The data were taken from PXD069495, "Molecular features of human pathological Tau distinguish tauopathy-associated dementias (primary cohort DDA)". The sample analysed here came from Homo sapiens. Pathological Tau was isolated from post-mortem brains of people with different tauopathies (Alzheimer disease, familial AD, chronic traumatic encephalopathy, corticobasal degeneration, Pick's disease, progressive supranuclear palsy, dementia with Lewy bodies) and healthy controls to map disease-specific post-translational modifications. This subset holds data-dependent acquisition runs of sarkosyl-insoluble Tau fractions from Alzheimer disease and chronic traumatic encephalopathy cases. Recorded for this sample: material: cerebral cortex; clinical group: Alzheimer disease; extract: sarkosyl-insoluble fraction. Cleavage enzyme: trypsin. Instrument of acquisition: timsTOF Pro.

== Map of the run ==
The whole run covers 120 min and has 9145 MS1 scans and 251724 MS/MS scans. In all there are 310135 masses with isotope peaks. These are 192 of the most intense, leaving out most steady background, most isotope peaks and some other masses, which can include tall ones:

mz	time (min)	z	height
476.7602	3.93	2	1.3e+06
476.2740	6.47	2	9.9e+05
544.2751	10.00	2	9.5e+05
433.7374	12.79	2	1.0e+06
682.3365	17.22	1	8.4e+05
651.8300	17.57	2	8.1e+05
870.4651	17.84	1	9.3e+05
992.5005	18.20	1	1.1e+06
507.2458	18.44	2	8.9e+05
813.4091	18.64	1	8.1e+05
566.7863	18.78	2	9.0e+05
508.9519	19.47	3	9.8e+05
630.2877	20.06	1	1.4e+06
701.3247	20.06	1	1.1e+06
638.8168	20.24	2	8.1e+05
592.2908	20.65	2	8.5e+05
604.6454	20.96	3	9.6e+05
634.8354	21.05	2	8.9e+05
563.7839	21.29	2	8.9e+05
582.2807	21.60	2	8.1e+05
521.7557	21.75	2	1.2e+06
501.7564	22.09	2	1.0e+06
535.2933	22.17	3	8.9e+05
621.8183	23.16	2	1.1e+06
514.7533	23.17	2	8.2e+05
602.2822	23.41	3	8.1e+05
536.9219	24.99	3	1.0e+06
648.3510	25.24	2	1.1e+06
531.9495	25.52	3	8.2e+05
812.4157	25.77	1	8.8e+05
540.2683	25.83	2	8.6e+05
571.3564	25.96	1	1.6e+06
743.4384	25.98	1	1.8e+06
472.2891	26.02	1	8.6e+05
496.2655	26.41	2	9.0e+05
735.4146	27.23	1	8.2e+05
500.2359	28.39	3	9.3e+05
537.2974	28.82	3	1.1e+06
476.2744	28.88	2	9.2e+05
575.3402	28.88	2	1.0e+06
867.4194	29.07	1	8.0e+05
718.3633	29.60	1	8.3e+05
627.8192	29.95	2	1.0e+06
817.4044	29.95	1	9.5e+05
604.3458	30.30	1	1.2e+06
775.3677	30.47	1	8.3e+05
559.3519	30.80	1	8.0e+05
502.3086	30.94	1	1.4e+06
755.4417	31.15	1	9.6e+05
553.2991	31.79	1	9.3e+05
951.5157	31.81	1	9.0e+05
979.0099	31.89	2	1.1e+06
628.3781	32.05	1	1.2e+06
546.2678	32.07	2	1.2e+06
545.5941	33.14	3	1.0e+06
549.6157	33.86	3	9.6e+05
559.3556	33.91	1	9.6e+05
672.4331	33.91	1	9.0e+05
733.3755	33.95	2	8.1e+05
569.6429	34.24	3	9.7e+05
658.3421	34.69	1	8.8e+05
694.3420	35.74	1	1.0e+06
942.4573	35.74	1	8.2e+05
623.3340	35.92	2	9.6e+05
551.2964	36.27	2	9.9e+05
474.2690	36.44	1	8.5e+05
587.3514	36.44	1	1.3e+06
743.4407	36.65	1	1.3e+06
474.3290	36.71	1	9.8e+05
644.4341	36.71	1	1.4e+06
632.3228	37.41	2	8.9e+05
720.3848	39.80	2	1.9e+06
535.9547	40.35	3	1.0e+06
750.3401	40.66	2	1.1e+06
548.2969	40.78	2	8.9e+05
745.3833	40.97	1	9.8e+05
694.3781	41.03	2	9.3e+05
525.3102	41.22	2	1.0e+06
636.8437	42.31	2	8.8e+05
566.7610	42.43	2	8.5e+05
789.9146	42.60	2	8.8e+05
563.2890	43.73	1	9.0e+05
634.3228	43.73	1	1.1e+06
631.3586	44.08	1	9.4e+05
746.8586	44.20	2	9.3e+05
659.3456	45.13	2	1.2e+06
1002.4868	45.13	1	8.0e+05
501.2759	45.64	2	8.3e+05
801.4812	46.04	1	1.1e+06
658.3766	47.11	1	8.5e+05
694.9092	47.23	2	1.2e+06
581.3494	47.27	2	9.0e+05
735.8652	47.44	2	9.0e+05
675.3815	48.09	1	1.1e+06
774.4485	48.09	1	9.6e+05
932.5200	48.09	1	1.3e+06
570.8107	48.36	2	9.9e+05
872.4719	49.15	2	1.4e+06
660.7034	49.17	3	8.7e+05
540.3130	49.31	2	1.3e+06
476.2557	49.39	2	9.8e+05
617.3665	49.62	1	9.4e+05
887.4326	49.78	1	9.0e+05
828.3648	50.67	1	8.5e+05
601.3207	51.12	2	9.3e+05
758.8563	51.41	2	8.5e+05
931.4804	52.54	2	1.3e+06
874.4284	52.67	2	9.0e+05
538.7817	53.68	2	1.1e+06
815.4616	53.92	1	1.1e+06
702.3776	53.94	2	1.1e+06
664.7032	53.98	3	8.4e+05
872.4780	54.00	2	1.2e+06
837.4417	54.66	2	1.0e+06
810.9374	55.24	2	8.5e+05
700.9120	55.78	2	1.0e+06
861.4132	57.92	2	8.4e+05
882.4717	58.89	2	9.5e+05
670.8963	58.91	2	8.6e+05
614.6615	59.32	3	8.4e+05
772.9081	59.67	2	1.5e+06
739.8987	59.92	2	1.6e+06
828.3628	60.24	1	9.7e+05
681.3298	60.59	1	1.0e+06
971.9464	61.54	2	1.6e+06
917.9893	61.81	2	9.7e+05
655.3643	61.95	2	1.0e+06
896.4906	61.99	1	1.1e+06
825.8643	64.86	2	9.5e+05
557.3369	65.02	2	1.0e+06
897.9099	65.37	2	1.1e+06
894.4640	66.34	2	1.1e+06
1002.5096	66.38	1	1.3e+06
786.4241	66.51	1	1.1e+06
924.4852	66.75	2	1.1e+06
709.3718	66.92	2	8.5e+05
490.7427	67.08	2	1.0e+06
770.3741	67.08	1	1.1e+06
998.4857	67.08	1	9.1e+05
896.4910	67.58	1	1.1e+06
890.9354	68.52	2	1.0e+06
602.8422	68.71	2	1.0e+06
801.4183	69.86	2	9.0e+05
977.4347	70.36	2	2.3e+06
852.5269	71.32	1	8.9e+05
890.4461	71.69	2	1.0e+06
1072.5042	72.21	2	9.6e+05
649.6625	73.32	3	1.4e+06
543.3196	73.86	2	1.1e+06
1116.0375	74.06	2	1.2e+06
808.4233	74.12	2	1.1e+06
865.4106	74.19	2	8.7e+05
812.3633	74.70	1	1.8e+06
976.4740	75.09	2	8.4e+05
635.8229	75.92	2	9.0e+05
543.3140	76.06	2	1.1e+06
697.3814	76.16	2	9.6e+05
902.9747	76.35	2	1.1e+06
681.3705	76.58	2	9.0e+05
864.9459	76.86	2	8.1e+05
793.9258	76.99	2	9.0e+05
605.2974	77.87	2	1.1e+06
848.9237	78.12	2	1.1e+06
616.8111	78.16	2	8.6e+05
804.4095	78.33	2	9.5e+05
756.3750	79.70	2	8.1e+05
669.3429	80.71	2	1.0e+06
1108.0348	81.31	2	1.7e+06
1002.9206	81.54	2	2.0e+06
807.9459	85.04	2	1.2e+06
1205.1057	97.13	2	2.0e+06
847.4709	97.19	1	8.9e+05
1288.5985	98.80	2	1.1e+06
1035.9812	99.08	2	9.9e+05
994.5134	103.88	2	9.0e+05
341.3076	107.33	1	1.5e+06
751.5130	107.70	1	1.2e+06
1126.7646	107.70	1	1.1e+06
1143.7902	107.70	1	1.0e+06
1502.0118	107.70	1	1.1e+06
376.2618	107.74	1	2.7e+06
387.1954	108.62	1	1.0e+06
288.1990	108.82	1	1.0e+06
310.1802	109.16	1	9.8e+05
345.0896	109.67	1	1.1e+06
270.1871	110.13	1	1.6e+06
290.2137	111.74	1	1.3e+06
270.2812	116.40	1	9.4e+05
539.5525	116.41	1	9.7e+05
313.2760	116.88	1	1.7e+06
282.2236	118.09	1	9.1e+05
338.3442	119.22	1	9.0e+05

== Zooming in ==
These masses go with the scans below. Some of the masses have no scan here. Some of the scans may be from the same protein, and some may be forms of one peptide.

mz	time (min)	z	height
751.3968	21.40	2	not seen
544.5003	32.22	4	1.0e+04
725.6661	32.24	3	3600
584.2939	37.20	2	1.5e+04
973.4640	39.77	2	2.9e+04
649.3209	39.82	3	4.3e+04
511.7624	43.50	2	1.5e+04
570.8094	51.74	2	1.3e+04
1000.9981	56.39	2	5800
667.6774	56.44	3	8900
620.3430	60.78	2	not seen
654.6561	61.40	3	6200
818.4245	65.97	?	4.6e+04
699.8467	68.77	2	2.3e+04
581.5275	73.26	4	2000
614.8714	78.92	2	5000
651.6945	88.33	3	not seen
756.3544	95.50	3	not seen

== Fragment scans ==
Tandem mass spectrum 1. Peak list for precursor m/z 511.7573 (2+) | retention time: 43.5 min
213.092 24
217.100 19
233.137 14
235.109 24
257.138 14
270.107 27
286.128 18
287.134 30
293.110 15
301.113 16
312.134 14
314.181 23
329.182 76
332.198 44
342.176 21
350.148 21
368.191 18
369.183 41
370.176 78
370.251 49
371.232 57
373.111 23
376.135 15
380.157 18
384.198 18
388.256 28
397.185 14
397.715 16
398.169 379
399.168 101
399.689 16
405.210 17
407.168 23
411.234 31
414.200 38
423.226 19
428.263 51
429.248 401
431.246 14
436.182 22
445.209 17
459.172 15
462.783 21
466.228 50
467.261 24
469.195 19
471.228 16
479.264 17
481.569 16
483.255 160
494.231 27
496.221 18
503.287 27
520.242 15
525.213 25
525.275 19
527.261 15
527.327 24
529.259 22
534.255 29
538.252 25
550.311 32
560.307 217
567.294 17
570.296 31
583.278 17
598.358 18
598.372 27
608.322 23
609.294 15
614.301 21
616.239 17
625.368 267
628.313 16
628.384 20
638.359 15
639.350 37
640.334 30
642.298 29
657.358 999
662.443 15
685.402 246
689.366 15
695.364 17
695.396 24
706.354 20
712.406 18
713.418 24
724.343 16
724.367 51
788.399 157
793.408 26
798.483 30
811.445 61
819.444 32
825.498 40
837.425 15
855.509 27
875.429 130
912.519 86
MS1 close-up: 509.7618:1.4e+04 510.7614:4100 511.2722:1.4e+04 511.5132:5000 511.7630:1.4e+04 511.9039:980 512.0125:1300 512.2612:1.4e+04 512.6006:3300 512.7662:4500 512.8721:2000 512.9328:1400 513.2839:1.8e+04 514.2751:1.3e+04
Rank 1: FSMPGDQIK (confident)
Protein: Protein mono-ADP-ribosyltransferase PARP4 (PARP4, Q9UKK3)
Fragment annotation: y6+ 657.358; PGDQ internal 398.169; y5+ 560.307; y7+ 788.399; y8+ 875.429; y6++ 329.182; y3-NH3+ 371.232; GDQI internal 414.200; y6-H2O+ 639.350; y6-NH3+ 640.334; y3+ 388.256; y4+ 503.287; PGD internal 270.107; b2+ 235.109; b2-H2O+ 217.100; GDQ internal 301.113

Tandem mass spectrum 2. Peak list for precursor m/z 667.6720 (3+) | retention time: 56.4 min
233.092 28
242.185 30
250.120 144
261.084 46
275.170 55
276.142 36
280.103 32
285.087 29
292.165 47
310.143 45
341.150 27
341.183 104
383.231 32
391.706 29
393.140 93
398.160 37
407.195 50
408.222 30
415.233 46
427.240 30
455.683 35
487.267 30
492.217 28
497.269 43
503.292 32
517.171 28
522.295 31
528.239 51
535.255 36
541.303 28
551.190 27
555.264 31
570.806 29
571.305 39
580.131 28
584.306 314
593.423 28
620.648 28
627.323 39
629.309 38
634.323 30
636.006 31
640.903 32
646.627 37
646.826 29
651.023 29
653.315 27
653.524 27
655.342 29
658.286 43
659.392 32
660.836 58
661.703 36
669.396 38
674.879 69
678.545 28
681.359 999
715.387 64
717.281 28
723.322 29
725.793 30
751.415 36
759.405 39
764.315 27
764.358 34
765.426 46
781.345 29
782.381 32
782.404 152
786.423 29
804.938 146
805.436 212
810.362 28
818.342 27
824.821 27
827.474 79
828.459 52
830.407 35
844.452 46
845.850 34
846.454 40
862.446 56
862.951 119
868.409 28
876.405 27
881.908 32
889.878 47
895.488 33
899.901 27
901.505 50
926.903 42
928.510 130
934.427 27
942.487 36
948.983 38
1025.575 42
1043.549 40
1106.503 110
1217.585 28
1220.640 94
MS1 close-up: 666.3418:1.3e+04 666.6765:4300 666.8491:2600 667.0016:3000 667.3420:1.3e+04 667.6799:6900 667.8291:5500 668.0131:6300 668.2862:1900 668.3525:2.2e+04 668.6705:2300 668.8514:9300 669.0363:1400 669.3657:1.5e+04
Rank 1: NYDPYKPLDITPPPDQK (confident)
Protein: Protein mono-ADP-ribosyltransferase PARP4 (PARP4, Q9UKK3)
Fragment annotation: y6+ 681.359; y5+ 584.306; y14++ isotope 805.436; y7+ 782.404; y14++ 804.938; a2+ 250.120; b9+ 1106.503; y6++ 341.183; y11+ 1220.640; b3+ 393.140; y12++ 674.879; b11++ 660.836; y15++ 862.446; y2+ 275.170; PPPD internal 407.195; YK internal 292.165; b2-NH3+ 261.084; PPPDQ internal 535.255; y8+ 895.488; b6+ 781.345; y7++ 391.706; b6-NH3+ 764.315

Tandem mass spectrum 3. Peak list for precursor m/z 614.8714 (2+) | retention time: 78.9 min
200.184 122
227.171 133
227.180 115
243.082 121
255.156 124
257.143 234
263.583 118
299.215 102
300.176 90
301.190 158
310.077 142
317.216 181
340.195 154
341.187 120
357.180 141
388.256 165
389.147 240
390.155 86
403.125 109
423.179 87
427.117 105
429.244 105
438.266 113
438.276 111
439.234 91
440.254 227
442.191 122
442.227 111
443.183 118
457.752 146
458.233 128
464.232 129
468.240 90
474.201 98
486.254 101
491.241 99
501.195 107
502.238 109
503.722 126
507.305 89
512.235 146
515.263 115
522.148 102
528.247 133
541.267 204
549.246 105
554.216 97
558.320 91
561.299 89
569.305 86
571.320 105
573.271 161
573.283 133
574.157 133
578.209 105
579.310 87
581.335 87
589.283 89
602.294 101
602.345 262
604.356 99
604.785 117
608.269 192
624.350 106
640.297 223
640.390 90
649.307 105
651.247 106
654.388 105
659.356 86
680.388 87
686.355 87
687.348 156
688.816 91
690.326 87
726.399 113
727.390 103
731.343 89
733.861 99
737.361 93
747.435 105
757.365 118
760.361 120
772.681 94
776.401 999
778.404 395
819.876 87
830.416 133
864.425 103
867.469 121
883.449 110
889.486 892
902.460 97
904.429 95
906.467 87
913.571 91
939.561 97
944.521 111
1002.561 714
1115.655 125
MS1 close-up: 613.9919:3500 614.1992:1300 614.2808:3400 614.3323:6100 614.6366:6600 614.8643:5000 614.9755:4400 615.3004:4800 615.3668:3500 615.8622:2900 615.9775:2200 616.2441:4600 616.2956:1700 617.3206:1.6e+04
Rank 1: LLLIC[Propionamide]DVALGK (confident)
Protein: Protein mono-ADP-ribosyltransferase PARP4 (PARP4, Q9UKK3)
Fragment annotation: y7+ 776.401; y8+ 889.486; y9+ 1002.561; y6+ 602.345; C[Propionamide]DV internal 389.147; y3+ 317.216; y4+ 388.256; b2+ 227.171; y10+ 1115.655; y10++ 558.320

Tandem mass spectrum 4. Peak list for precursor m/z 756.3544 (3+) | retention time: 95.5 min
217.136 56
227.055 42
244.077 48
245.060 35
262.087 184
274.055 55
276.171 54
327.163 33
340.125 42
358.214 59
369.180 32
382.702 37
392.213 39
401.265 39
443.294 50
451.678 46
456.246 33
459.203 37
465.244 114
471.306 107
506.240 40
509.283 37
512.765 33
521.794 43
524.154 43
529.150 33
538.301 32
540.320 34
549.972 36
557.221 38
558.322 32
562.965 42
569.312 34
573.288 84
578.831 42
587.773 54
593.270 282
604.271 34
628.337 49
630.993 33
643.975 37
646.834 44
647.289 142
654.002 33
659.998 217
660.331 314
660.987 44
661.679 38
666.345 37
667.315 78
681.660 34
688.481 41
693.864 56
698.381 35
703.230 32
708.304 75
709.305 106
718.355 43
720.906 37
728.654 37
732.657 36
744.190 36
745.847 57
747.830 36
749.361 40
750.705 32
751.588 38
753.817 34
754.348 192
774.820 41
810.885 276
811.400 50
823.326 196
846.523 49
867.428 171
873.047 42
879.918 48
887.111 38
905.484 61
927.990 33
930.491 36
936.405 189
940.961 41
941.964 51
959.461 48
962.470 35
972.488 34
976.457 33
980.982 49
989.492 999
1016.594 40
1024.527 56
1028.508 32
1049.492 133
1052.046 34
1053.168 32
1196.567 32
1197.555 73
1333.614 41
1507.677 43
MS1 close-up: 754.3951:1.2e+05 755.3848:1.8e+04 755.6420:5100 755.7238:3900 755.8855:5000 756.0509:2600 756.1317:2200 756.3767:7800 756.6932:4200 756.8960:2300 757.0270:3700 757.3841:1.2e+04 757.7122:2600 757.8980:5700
Rank 1: DC[Propionamide]PFLISSHFLLDDGMETR (confident)
Protein: Protein mono-ADP-ribosyltransferase PARP4 (PARP4, Q9UKK3)
Fragment annotation: y17++ 989.492; y17+++ isotope 660.331; y5+ 593.270; y14++ 810.885; y17+++ 659.998; y7+ 823.326; y13++ 754.348; y8+ 936.405; a2+ 262.087; y15++ 867.428; b5+ 647.289; y9+ 1049.492; y11++ 667.315; y6+ 708.304; PFL internal 358.214; y13-NH3++ 745.847; y2+ 276.171; y17-NH3++ 980.982; y13+ 1507.677; y16++ 940.961; y11+ 1333.614; y10+ 1196.567

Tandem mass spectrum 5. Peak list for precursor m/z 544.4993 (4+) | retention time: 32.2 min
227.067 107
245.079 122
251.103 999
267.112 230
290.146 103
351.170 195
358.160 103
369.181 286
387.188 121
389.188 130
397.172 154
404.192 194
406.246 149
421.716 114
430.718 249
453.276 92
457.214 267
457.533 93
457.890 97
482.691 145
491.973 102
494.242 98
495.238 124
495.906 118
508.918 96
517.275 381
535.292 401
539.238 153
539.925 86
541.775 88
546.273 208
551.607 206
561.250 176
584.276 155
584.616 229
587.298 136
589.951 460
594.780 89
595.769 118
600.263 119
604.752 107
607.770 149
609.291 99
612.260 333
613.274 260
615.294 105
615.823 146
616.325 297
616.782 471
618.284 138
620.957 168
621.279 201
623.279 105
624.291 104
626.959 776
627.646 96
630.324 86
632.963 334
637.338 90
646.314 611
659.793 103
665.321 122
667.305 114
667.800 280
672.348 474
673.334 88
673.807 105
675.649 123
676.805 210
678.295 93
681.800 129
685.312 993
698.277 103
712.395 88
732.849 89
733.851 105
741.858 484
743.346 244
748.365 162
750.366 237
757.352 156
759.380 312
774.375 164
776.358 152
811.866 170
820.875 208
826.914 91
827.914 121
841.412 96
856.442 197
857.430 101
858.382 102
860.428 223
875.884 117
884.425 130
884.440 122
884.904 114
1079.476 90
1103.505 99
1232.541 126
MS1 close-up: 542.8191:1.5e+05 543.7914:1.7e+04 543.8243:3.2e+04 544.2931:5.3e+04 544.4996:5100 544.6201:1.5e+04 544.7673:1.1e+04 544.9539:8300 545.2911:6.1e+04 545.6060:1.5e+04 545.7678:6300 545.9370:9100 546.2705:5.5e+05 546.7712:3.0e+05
Rank 1: DYEDGILHENETSHEMKK (confident)
Protein: Protein mono-ADP-ribosyltransferase PARP4 (PARP4, Q9UKK3)
Fragment annotation: a2+ 251.103; y11++ 685.312; y12++ 741.858; y5+ 672.348; y10++ 616.782; y15+++ 589.951; y4+ 535.292; y4-H2O+ 517.275; y16+++ 632.963; y6+ 759.380; y11+++ 457.214; y7++ 430.718; y7+ 860.428; y11-NH3++ 676.805; y14+++ 551.607; y10-H2O++ 607.770; y3+ 406.246; EMK internal 389.188; y15++ 884.425; y10+ 1232.541; y8++ 495.238; y7-H2O++ 421.716; y9+ 1103.505; y14++ 826.914; y12-H2O++ 732.849
Probably co-isolated: LQEKEDLQELNDR, 3+, precursor 543.94. Ions: y2+ 290.146; y3+ 404.192; y5+ 646.314; y6+ 774.375; b7+ 856.442

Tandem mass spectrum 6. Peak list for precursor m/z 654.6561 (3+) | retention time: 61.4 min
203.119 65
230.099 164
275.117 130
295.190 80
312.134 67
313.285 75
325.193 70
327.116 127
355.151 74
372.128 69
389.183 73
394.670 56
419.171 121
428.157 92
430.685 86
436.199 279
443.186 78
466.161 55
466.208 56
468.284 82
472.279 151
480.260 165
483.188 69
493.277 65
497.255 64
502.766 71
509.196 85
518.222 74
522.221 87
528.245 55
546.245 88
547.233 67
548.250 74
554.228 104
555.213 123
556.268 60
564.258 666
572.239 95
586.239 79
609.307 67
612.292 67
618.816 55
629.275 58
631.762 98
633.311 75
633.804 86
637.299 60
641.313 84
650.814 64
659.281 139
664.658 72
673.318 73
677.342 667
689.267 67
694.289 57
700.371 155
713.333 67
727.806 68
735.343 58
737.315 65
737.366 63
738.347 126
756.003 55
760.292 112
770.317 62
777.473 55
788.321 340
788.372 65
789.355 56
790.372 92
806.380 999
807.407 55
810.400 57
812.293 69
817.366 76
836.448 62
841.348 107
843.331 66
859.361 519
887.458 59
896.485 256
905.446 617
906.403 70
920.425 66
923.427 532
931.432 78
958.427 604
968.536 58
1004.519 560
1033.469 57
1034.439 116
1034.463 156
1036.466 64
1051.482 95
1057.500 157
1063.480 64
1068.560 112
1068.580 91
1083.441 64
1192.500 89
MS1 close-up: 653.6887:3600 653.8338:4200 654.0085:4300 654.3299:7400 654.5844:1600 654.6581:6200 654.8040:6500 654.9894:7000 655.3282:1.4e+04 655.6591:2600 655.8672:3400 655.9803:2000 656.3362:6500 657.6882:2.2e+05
Rank 1: VGMEGGQEAVVVELQC[Propionamide]SR (confident)
Protein: Protein mono-ADP-ribosyltransferase PARP4 (PARP4, Q9UKK3)
Fragment annotation: y6+ 806.380; y5+ 677.342; y4+ 564.258; y7+ 905.446; b10+ 958.427; y8+ 1004.519; y17-NH3++ 923.427; b9+ 859.361; b8+ 788.321; y3+ 436.199; b11+ 1057.500; b7+ 659.281; y3-NH3+ 419.171; b9-H2O+ 841.348; y4-H2O+ 546.245; y8++ 502.766; y4-NH3+ 547.233; y6-H2O+ 788.372; b8-H2O+ 770.317; y7-H2O+ 887.458; y6-NH3+ 789.355
Probably co-isolated: LQTAPVPMPDLK, 2+, precursor 655.36. Ions: y4+ 472.279; y6+ 700.371; y8+ 896.485; y10+ 1068.580

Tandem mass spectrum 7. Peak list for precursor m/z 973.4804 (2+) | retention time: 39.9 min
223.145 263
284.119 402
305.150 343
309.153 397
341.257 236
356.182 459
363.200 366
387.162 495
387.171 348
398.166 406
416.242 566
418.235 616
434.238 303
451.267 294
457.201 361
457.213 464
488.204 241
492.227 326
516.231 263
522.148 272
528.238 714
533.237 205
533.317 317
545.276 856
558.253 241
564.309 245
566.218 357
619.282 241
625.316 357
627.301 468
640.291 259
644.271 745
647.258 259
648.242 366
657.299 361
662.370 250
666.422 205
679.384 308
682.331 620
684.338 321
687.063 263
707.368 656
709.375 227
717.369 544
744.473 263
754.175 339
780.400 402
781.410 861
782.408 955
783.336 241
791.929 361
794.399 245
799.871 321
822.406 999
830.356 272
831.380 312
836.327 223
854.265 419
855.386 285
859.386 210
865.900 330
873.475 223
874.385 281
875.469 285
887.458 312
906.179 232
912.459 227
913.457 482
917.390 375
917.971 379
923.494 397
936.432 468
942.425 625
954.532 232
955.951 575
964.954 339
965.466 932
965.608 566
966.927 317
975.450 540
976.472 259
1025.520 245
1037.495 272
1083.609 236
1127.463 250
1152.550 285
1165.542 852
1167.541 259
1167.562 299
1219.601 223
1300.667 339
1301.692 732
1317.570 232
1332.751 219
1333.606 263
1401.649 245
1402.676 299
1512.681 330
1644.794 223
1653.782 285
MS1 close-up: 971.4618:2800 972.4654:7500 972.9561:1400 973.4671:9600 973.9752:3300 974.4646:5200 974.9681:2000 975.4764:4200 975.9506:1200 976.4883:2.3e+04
Rank 1: C[Propionamide]KIEHVEQNTEEFLR (confident)
Protein: Protein mono-ADP-ribosyltransferase PARP4 (PARP4, Q9UKK3)
Fragment annotation: y13++ 822.406; b6+ 781.410; b4+ 545.276; y9+ 1165.542; b4-NH3+ 528.238; b5+ 682.331; b10++ 627.301; parent-NH3++ 964.954; y12-H2O+ 1512.681; b9+ 1152.550; y4+ 564.309; y6+ 794.399; y11+ 1401.649

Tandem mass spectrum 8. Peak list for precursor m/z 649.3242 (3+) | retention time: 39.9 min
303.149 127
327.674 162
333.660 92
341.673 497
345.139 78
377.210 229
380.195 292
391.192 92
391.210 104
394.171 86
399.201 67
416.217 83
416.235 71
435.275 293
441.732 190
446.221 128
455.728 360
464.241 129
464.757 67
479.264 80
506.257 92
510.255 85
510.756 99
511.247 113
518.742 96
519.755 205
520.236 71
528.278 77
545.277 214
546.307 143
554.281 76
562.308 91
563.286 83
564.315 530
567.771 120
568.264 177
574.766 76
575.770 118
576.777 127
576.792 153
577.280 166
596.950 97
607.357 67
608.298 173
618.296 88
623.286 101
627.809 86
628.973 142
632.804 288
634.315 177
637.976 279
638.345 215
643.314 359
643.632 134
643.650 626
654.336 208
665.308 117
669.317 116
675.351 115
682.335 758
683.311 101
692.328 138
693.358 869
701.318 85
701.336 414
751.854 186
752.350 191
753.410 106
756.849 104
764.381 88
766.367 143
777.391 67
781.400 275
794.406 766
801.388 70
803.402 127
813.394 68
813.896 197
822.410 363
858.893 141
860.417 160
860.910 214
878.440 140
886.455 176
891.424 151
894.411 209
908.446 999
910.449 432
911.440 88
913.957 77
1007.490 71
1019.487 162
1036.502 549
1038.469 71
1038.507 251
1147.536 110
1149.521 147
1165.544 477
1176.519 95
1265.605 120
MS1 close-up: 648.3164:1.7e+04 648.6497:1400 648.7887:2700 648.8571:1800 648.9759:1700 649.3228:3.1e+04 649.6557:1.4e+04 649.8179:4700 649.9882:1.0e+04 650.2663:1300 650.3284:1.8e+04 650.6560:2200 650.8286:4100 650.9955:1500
Same neutral mass as scan 7, in a different charge state and at about the same time. Shared peaks include scan 7's b4+, b5+, b6+, y4+, y6+, y9+ and y13++.
Rank 1: C[Propionamide]KIEHVEQNTEEFLR (confident)
Protein: Protein mono-ADP-ribosyltransferase PARP4 (PARP4, Q9UKK3)
Fragment annotation: y7+ 908.446; y5+ 693.358; y6+ 794.406; b5+ 682.335; parent-NH3+++ 643.650; y8+ 1036.502; y4+ 564.315; b5++ 341.673; y9+ 1165.544; b7+ 910.449; y11++ 701.336; y13++ 822.410; b7++ 455.728; parent-H2O+++ 643.314; y3+ 435.275; IEH internal 380.195; y10++ 632.804; b6+ 781.400; b8+ 1038.507; b4+ 545.277; a5+ 654.336; b8++ 519.755; y13-NH3++ 813.896; b9-NH3++ 568.264; y14++ 886.455; b9++ isotope 577.280; y8-NH3+ 1019.487; y7-NH3+ 891.424; y4-H2O+ 546.307; y11-H2O++ 692.328; y7-NH3++ 446.221; b9++ 576.777; b2+ 303.149; b9-H2O++ 567.771; b5-NH3+ 665.308; y5-H2O+ 675.351; b8-NH3++ 511.247; y9-H2O+ 1147.536; a6+ 753.410; b6++ 391.210; y12-H2O++ 756.849; b11-NH3++ 683.311; b8-H2O++ 510.756; b6-NH3+ 764.381; b10-H2O++ 618.296; IEHV internal 479.264; NTE internal 345.139; y9-NH3++ 574.766; b3+ 416.235; y13-H2O++ 813.394; b3-NH3+ 399.201; y6-NH3+ 777.391

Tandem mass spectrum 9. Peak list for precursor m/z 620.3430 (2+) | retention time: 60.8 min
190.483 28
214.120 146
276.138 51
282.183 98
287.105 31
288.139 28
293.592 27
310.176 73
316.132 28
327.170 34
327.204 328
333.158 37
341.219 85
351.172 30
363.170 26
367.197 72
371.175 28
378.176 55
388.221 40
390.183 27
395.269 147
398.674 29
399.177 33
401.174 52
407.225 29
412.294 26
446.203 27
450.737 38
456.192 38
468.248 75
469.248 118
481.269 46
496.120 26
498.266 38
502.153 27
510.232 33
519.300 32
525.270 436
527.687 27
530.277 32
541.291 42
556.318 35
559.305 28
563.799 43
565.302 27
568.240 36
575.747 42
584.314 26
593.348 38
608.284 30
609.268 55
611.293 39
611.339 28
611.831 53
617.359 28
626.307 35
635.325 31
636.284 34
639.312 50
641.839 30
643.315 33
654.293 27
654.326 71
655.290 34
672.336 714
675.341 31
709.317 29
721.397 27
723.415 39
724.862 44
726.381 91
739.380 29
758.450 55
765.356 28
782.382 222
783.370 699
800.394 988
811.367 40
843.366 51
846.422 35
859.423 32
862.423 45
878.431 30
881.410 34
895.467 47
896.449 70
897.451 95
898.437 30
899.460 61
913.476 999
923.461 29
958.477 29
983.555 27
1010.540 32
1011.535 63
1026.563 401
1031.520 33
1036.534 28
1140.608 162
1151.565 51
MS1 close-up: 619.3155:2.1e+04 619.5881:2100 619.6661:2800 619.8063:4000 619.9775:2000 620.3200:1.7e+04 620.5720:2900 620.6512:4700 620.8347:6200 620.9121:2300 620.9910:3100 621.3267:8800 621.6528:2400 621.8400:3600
Rank 1: VNIIQFGTGYK (confident)
Protein: Protein mono-ADP-ribosyltransferase PARP4 (PARP4, Q9UKK3)
Fragment annotation: y8+ 913.476; y7+ 800.394; y6+ 672.336; y7-NH3+ 783.370; y5+ 525.270; y9+ 1026.563; b3+ 327.204; y7-H2O+ 782.382; y10+ 1140.608; b2+ 214.120; NII internal 341.219; y4+ 468.248; y2+ 310.176; y3+ 367.197; y6-H2O+ 654.326; y8-NH3+ 896.449; parent-NH3++ 611.831; y8-H2O+ 895.467; QFG internal 333.158; parent-H2O++ 611.339; FGTG internal 363.170

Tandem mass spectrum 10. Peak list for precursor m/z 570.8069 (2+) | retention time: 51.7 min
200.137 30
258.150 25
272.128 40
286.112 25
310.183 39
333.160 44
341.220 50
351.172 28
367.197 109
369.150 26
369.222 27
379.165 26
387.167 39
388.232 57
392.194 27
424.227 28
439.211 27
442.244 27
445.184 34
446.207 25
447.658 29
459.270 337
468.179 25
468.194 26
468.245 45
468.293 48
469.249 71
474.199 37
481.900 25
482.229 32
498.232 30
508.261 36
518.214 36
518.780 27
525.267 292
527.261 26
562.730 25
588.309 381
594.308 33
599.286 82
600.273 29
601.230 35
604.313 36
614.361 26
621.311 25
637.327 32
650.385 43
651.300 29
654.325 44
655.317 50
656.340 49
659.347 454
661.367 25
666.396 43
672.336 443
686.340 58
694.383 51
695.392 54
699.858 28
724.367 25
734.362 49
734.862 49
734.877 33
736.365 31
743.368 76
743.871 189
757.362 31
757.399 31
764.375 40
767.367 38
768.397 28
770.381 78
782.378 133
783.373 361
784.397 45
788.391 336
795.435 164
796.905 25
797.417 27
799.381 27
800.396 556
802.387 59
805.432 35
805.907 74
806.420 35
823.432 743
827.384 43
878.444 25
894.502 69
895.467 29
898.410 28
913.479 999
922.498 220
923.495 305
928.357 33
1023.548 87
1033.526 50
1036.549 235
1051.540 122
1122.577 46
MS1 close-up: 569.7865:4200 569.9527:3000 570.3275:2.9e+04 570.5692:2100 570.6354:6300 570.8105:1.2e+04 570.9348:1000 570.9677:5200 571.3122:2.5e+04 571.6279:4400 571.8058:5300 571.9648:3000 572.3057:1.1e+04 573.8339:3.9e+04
Against scan 9, the neutral mass is about 99.07 Da lighter. Recurring here: that scan's y3+, y4+, y5+, y6+, y7+ and y8+.
Rank 1: NIIQFGTGYK (confident)
Protein: Protein mono-ADP-ribosyltransferase PARP4 (PARP4, Q9UKK3)
Fragment annotation: y8+ 913.479; y7+ 800.396; y6+ 672.336; y7-NH3+ 783.373; y5+ 525.267; y7-H2O+ 782.378; y3+ 367.197; b3+ 341.220; b6-NH3+ 656.340; y4+ 468.245; y6-H2O+ 654.325; a2+ 200.137; y8-H2O+ 895.467

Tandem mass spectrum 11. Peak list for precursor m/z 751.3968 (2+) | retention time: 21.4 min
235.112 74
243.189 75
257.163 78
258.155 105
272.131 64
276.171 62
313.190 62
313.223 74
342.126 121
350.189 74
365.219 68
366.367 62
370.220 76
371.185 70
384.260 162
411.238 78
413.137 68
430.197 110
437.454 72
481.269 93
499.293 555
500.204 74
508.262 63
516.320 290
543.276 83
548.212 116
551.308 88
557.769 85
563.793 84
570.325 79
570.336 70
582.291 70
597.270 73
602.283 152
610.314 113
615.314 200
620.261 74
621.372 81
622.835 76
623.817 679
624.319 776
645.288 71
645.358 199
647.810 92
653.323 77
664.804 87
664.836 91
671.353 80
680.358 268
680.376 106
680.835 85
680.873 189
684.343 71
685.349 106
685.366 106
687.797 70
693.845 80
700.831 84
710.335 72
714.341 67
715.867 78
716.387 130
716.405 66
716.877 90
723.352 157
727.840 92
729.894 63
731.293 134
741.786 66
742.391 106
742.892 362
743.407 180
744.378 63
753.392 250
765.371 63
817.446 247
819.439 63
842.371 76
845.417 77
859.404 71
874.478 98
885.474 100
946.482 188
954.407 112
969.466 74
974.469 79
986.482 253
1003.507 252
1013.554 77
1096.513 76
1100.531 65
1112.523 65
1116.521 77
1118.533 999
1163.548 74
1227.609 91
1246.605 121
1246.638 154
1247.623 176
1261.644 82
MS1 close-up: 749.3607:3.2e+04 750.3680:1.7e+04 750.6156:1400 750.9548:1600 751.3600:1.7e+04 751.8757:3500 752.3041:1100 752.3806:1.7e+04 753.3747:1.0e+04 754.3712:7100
Rank 1: AALKN[Deamidated]GETAEQLQK (confident)
Protein: Protein mono-ADP-ribosyltransferase PARP4 (PARP4, Q9UKK3)
Fragment annotation: y10+ 1118.533; y11++ isotope 624.319; y11++ 623.817; b5+ 499.293; parent-NH3++ 742.892; y4+ 516.320; y12++ 680.358; b10+ 986.482; y9+ 1003.507; y7+ 817.446; y11-NH3++ 615.314; y5+ 645.358; y8+ 946.482; b4+ 384.260; y11+ 1246.638; y6+ 716.387; parent-H2O++ 742.391; b7+ 685.349; b5-H2O+ 481.269; b12+ 1227.609; b11++ 557.769; y12-H2O++ 671.353; y13++ 715.867; b11-H2O+ 1096.513; ALK internal 313.223; b10-NH3+ 969.466; y10-H2O+ 1100.531

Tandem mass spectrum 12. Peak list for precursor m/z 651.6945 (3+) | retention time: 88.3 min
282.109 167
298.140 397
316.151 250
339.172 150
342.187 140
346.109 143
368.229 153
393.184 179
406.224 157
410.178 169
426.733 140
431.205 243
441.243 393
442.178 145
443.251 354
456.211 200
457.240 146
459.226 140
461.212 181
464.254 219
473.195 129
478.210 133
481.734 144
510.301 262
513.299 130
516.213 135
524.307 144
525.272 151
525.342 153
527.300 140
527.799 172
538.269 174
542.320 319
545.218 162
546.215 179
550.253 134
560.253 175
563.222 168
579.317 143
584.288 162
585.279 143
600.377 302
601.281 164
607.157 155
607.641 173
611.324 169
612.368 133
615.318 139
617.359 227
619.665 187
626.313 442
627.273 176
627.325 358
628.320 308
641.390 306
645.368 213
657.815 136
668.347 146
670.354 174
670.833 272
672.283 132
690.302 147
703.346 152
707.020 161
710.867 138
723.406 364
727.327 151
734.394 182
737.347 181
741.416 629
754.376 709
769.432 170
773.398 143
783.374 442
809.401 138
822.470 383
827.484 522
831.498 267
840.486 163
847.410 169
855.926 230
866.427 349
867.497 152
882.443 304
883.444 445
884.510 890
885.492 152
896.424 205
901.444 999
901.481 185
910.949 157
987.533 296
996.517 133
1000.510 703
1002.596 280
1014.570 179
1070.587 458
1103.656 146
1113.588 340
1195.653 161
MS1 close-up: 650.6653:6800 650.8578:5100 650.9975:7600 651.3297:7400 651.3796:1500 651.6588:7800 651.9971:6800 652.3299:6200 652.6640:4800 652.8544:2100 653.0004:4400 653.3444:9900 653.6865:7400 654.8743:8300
Rank 1: IIDTVAQVIVFQTYTNK (confident)
Protein: Protein mono-ADP-ribosyltransferase PARP4 (PARP4, Q9UKK3)
Fragment annotation: y7+ 901.444; y6+ 754.376; y8+ 1000.510; b7+ 741.416; y5+ 626.313; DTV-H2O internal 298.140; b8-H2O+ 822.470; b7-H2O+ 723.406; b4+ 443.251; y9+ 1113.588; b5+ 542.320; DTV internal 316.151; y6-NH3+ 737.347; b8+ 840.486; y4+ 525.272; b5-H2O+ 524.307

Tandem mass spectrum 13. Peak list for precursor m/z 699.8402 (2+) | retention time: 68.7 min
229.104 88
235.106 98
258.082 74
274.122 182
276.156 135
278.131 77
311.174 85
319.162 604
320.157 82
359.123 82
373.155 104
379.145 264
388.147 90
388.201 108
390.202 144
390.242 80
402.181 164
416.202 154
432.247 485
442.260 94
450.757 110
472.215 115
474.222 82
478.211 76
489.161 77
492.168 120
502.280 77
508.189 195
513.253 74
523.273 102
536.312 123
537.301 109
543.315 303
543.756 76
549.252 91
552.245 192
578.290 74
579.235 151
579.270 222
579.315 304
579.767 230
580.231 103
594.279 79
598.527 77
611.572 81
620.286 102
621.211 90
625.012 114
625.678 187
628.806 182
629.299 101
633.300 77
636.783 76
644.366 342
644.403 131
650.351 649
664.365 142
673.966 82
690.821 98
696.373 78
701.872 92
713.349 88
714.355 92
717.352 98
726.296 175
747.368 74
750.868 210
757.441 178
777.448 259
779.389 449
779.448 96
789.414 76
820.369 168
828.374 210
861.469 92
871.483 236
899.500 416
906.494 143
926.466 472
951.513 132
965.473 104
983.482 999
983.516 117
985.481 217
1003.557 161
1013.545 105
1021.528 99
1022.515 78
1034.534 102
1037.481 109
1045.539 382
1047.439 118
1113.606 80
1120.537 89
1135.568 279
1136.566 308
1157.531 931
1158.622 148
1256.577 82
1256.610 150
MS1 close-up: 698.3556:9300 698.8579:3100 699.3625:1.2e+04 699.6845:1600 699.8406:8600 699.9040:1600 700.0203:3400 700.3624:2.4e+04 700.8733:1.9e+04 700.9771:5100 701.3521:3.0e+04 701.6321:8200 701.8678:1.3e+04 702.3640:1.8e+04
Rank 1: AAVC[Propionamide]GFEAFIN[Deamidated]GK (probable)
Protein: Protein mono-ADP-ribosyltransferase PARP4 (PARP4, Q9UKK3)
Fragment annotation: y9+ 983.482; y10+ 1157.531; y6+ 650.351; y3+ 319.162; y4+ 432.247; y8+ 926.466; y7+ 779.389; y5+ 579.315; C[Propionamide]GF internal 379.145; y10++ isotope 579.767; y10++ 579.270; C[Propionamide]GFE internal 508.189; y11++ 628.806; b8+ 820.369; AVC[Propionamide]G internal 402.181; b4+ 416.202; y11+ 1256.610; y7++ 390.202; a4+ 388.201; y9-H2O+ 965.473; b6+ 620.286; VC[Propionamide]GF internal 478.211

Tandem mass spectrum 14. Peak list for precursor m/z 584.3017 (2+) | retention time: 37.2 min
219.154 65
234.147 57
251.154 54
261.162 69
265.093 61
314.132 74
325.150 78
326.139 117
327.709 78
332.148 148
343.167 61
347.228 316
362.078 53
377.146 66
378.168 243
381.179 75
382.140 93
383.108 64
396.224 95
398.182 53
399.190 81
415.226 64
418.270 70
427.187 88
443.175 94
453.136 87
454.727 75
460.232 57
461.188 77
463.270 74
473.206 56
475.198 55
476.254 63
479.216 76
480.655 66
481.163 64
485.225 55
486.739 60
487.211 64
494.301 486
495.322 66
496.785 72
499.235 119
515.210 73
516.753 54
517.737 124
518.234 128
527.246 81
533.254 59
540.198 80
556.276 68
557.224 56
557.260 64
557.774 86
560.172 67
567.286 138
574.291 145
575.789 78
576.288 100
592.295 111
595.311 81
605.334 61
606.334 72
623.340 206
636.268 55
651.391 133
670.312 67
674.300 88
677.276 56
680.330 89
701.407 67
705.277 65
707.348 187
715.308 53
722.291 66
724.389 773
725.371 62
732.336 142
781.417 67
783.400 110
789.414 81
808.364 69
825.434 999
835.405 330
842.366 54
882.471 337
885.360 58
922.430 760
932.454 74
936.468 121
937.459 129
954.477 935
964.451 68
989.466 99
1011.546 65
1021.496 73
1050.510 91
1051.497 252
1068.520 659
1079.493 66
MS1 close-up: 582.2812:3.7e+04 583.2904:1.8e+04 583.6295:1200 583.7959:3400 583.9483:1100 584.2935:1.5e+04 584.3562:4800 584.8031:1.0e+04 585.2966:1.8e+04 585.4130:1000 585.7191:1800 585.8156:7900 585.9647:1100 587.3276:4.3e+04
Rank 1: VNETTEFLSK (confident)
Protein: Protein mono-ADP-ribosyltransferase PARP4 (PARP4, Q9UKK3)
Fragment annotation: y7+ 825.434; y8+ 954.477; y6+ 724.389; y9+ 1068.520; y4+ 494.301; y3+ 347.228; y9-NH3+ 1051.497; TEF internal 378.168; y5+ 623.340; ETT internal 332.148; y8-NH3+ 937.459; y8-H2O+ 936.468; b3-NH3+ 326.139; parent-NH3++ isotope 576.288; y9-H2O+ 1050.510; b4-NH3+ 427.187; b6+ 674.300; b5-H2O+ 527.246; b3-H2O+ 325.150; parent-NH3++ 575.789; ETTE internal 461.188; TTEF internal 479.216; b9+ 1021.496; FL internal 261.162; b3+ 343.167; y5-H2O+ 605.334; y2+ 234.147

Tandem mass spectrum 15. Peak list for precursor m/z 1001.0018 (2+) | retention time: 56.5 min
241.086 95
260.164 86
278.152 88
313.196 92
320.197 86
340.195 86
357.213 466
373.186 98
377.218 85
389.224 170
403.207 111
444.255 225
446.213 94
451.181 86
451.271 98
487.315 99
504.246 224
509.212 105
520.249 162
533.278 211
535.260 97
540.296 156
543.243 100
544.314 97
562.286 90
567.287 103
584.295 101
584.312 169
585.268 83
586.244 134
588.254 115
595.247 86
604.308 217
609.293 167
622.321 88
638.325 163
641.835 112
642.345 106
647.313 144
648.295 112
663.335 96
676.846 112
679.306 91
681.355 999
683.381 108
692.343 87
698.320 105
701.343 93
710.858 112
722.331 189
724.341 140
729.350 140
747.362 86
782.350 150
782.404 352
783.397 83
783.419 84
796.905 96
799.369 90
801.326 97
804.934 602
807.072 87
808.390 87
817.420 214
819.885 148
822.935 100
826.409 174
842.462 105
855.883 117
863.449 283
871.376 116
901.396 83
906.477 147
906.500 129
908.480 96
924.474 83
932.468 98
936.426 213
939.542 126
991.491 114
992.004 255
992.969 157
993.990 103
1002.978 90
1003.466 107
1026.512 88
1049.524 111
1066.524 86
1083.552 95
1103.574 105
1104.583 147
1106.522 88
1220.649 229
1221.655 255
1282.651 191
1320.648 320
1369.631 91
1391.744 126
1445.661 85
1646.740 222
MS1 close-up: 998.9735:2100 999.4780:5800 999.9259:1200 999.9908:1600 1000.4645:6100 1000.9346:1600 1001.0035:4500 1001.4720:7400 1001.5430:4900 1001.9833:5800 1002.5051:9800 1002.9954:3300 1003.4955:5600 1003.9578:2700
Same neutral mass as scan 2, at another charge and at about the same time. Recurring here: that scan's b9+, y6+, y7+, y11+ and y14++.
Rank 1: NYDPYKPLDITPPPDQK (probable)
Protein: Protein mono-ADP-ribosyltransferase PARP4 (PARP4, Q9UKK3)
Fragment annotation: y6+ 681.355; y14++ 804.934; y7+ 782.404; b11+ 1320.648; parent-H2O++ 992.004; y11+ isotope 1221.655; y11+ 1220.649; DPYK internal 504.246; b8+ 991.491; b9+ 1106.522

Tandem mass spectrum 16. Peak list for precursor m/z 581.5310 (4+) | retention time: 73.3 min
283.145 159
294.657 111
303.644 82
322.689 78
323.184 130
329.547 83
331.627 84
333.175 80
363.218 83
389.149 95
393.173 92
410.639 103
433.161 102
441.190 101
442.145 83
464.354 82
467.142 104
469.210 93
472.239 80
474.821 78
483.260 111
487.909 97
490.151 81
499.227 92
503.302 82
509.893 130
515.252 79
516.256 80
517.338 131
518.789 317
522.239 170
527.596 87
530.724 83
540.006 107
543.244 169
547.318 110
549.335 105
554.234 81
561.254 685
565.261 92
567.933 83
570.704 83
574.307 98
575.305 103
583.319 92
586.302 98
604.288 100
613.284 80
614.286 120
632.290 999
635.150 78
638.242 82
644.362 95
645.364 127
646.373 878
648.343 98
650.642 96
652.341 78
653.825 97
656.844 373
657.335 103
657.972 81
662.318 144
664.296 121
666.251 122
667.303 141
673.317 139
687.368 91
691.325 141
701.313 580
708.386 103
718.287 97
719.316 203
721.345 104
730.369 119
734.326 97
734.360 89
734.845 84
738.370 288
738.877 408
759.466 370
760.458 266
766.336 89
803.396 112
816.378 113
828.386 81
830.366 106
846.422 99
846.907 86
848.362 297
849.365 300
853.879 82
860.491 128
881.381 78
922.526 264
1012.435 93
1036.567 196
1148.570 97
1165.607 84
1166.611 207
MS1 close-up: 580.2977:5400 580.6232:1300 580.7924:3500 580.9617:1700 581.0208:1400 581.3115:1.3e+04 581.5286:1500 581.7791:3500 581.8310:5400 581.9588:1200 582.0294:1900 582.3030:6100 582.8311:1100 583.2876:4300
Rank 1: KTSEDASEYFENYIEELKK (confident)
Protein: Protein mono-ADP-ribosyltransferase PARP4 (PARP4, Q9UKK3)
Fragment annotation: b6+ 632.290; y5+ 646.373; b5+ 561.254; b7-H2O+ 701.313; y11++ isotope 738.877; y10++ 656.844; y6+ 759.466; y8++ 518.789; b8+ isotope 849.365; b8+ 848.362; y11++ 738.370; y7+ 922.526; b7+ 719.316; y8+ 1036.567; b5-H2O+ 543.244; a7+ 691.325; y4+ 517.338; b6-H2O+ 614.286; b8-H2O+ 830.366; TSED internal 433.161; y13++ 846.422; y9-H2O++ 574.307; y9-NH3+ 1148.570; y9++ 583.319; y9+ 1165.607

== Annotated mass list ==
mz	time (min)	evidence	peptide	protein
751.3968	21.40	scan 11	AALKN[Deamidated]GETAEQLQK	PARP4
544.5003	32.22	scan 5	DYEDGILHENETSHEMKK	PARP4
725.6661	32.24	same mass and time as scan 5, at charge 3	DYEDGILHENETSHEMKK	PARP4
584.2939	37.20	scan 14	VNETTEFLSK	PARP4
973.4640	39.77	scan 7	C[Propionamide]KIEHVEQNTEEFLR	PARP4
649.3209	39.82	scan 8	C[Propionamide]KIEHVEQNTEEFLR	PARP4
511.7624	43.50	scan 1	FSMPGDQIK	PARP4
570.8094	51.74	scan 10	NIIQFGTGYK	PARP4
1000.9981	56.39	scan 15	NYDPYKPLDITPPPDQK	PARP4
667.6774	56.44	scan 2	NYDPYKPLDITPPPDQK	PARP4
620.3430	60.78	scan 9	VNIIQFGTGYK	PARP4
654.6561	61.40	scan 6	VGMEGGQEAVVVELQC[Propionamide]SR	PARP4
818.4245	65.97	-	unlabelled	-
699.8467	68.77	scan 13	AAVC[Propionamide]GFEAFIN[Deamidated]GK	PARP4
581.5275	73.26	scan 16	KTSEDASEYFENYIEELKK	PARP4
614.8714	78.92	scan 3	LLLIC[Propionamide]DVALGK	PARP4
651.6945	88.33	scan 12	IIDTVAQVIVFQTYTNK	PARP4
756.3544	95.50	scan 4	DC[Propionamide]PFLISSHFLLDDGMETR	PARP4

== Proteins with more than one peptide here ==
- Scans 1, 2, 3, 4, 5, 6, 7, 8, 9, 10, 11, 12, 13, 14, 15 and 16: 14 peptides of Protein mono-ADP-ribosyltransferase PARP4 (PARP4, Q9UKK3). These scans cover residues 91-107, 160-177, 181-199, 206-224, 306-319, 380-394, 420-429, 499-509, 564-572, 632-648, 665-677, 912-922 and 1135-1152 of its 1724 residues.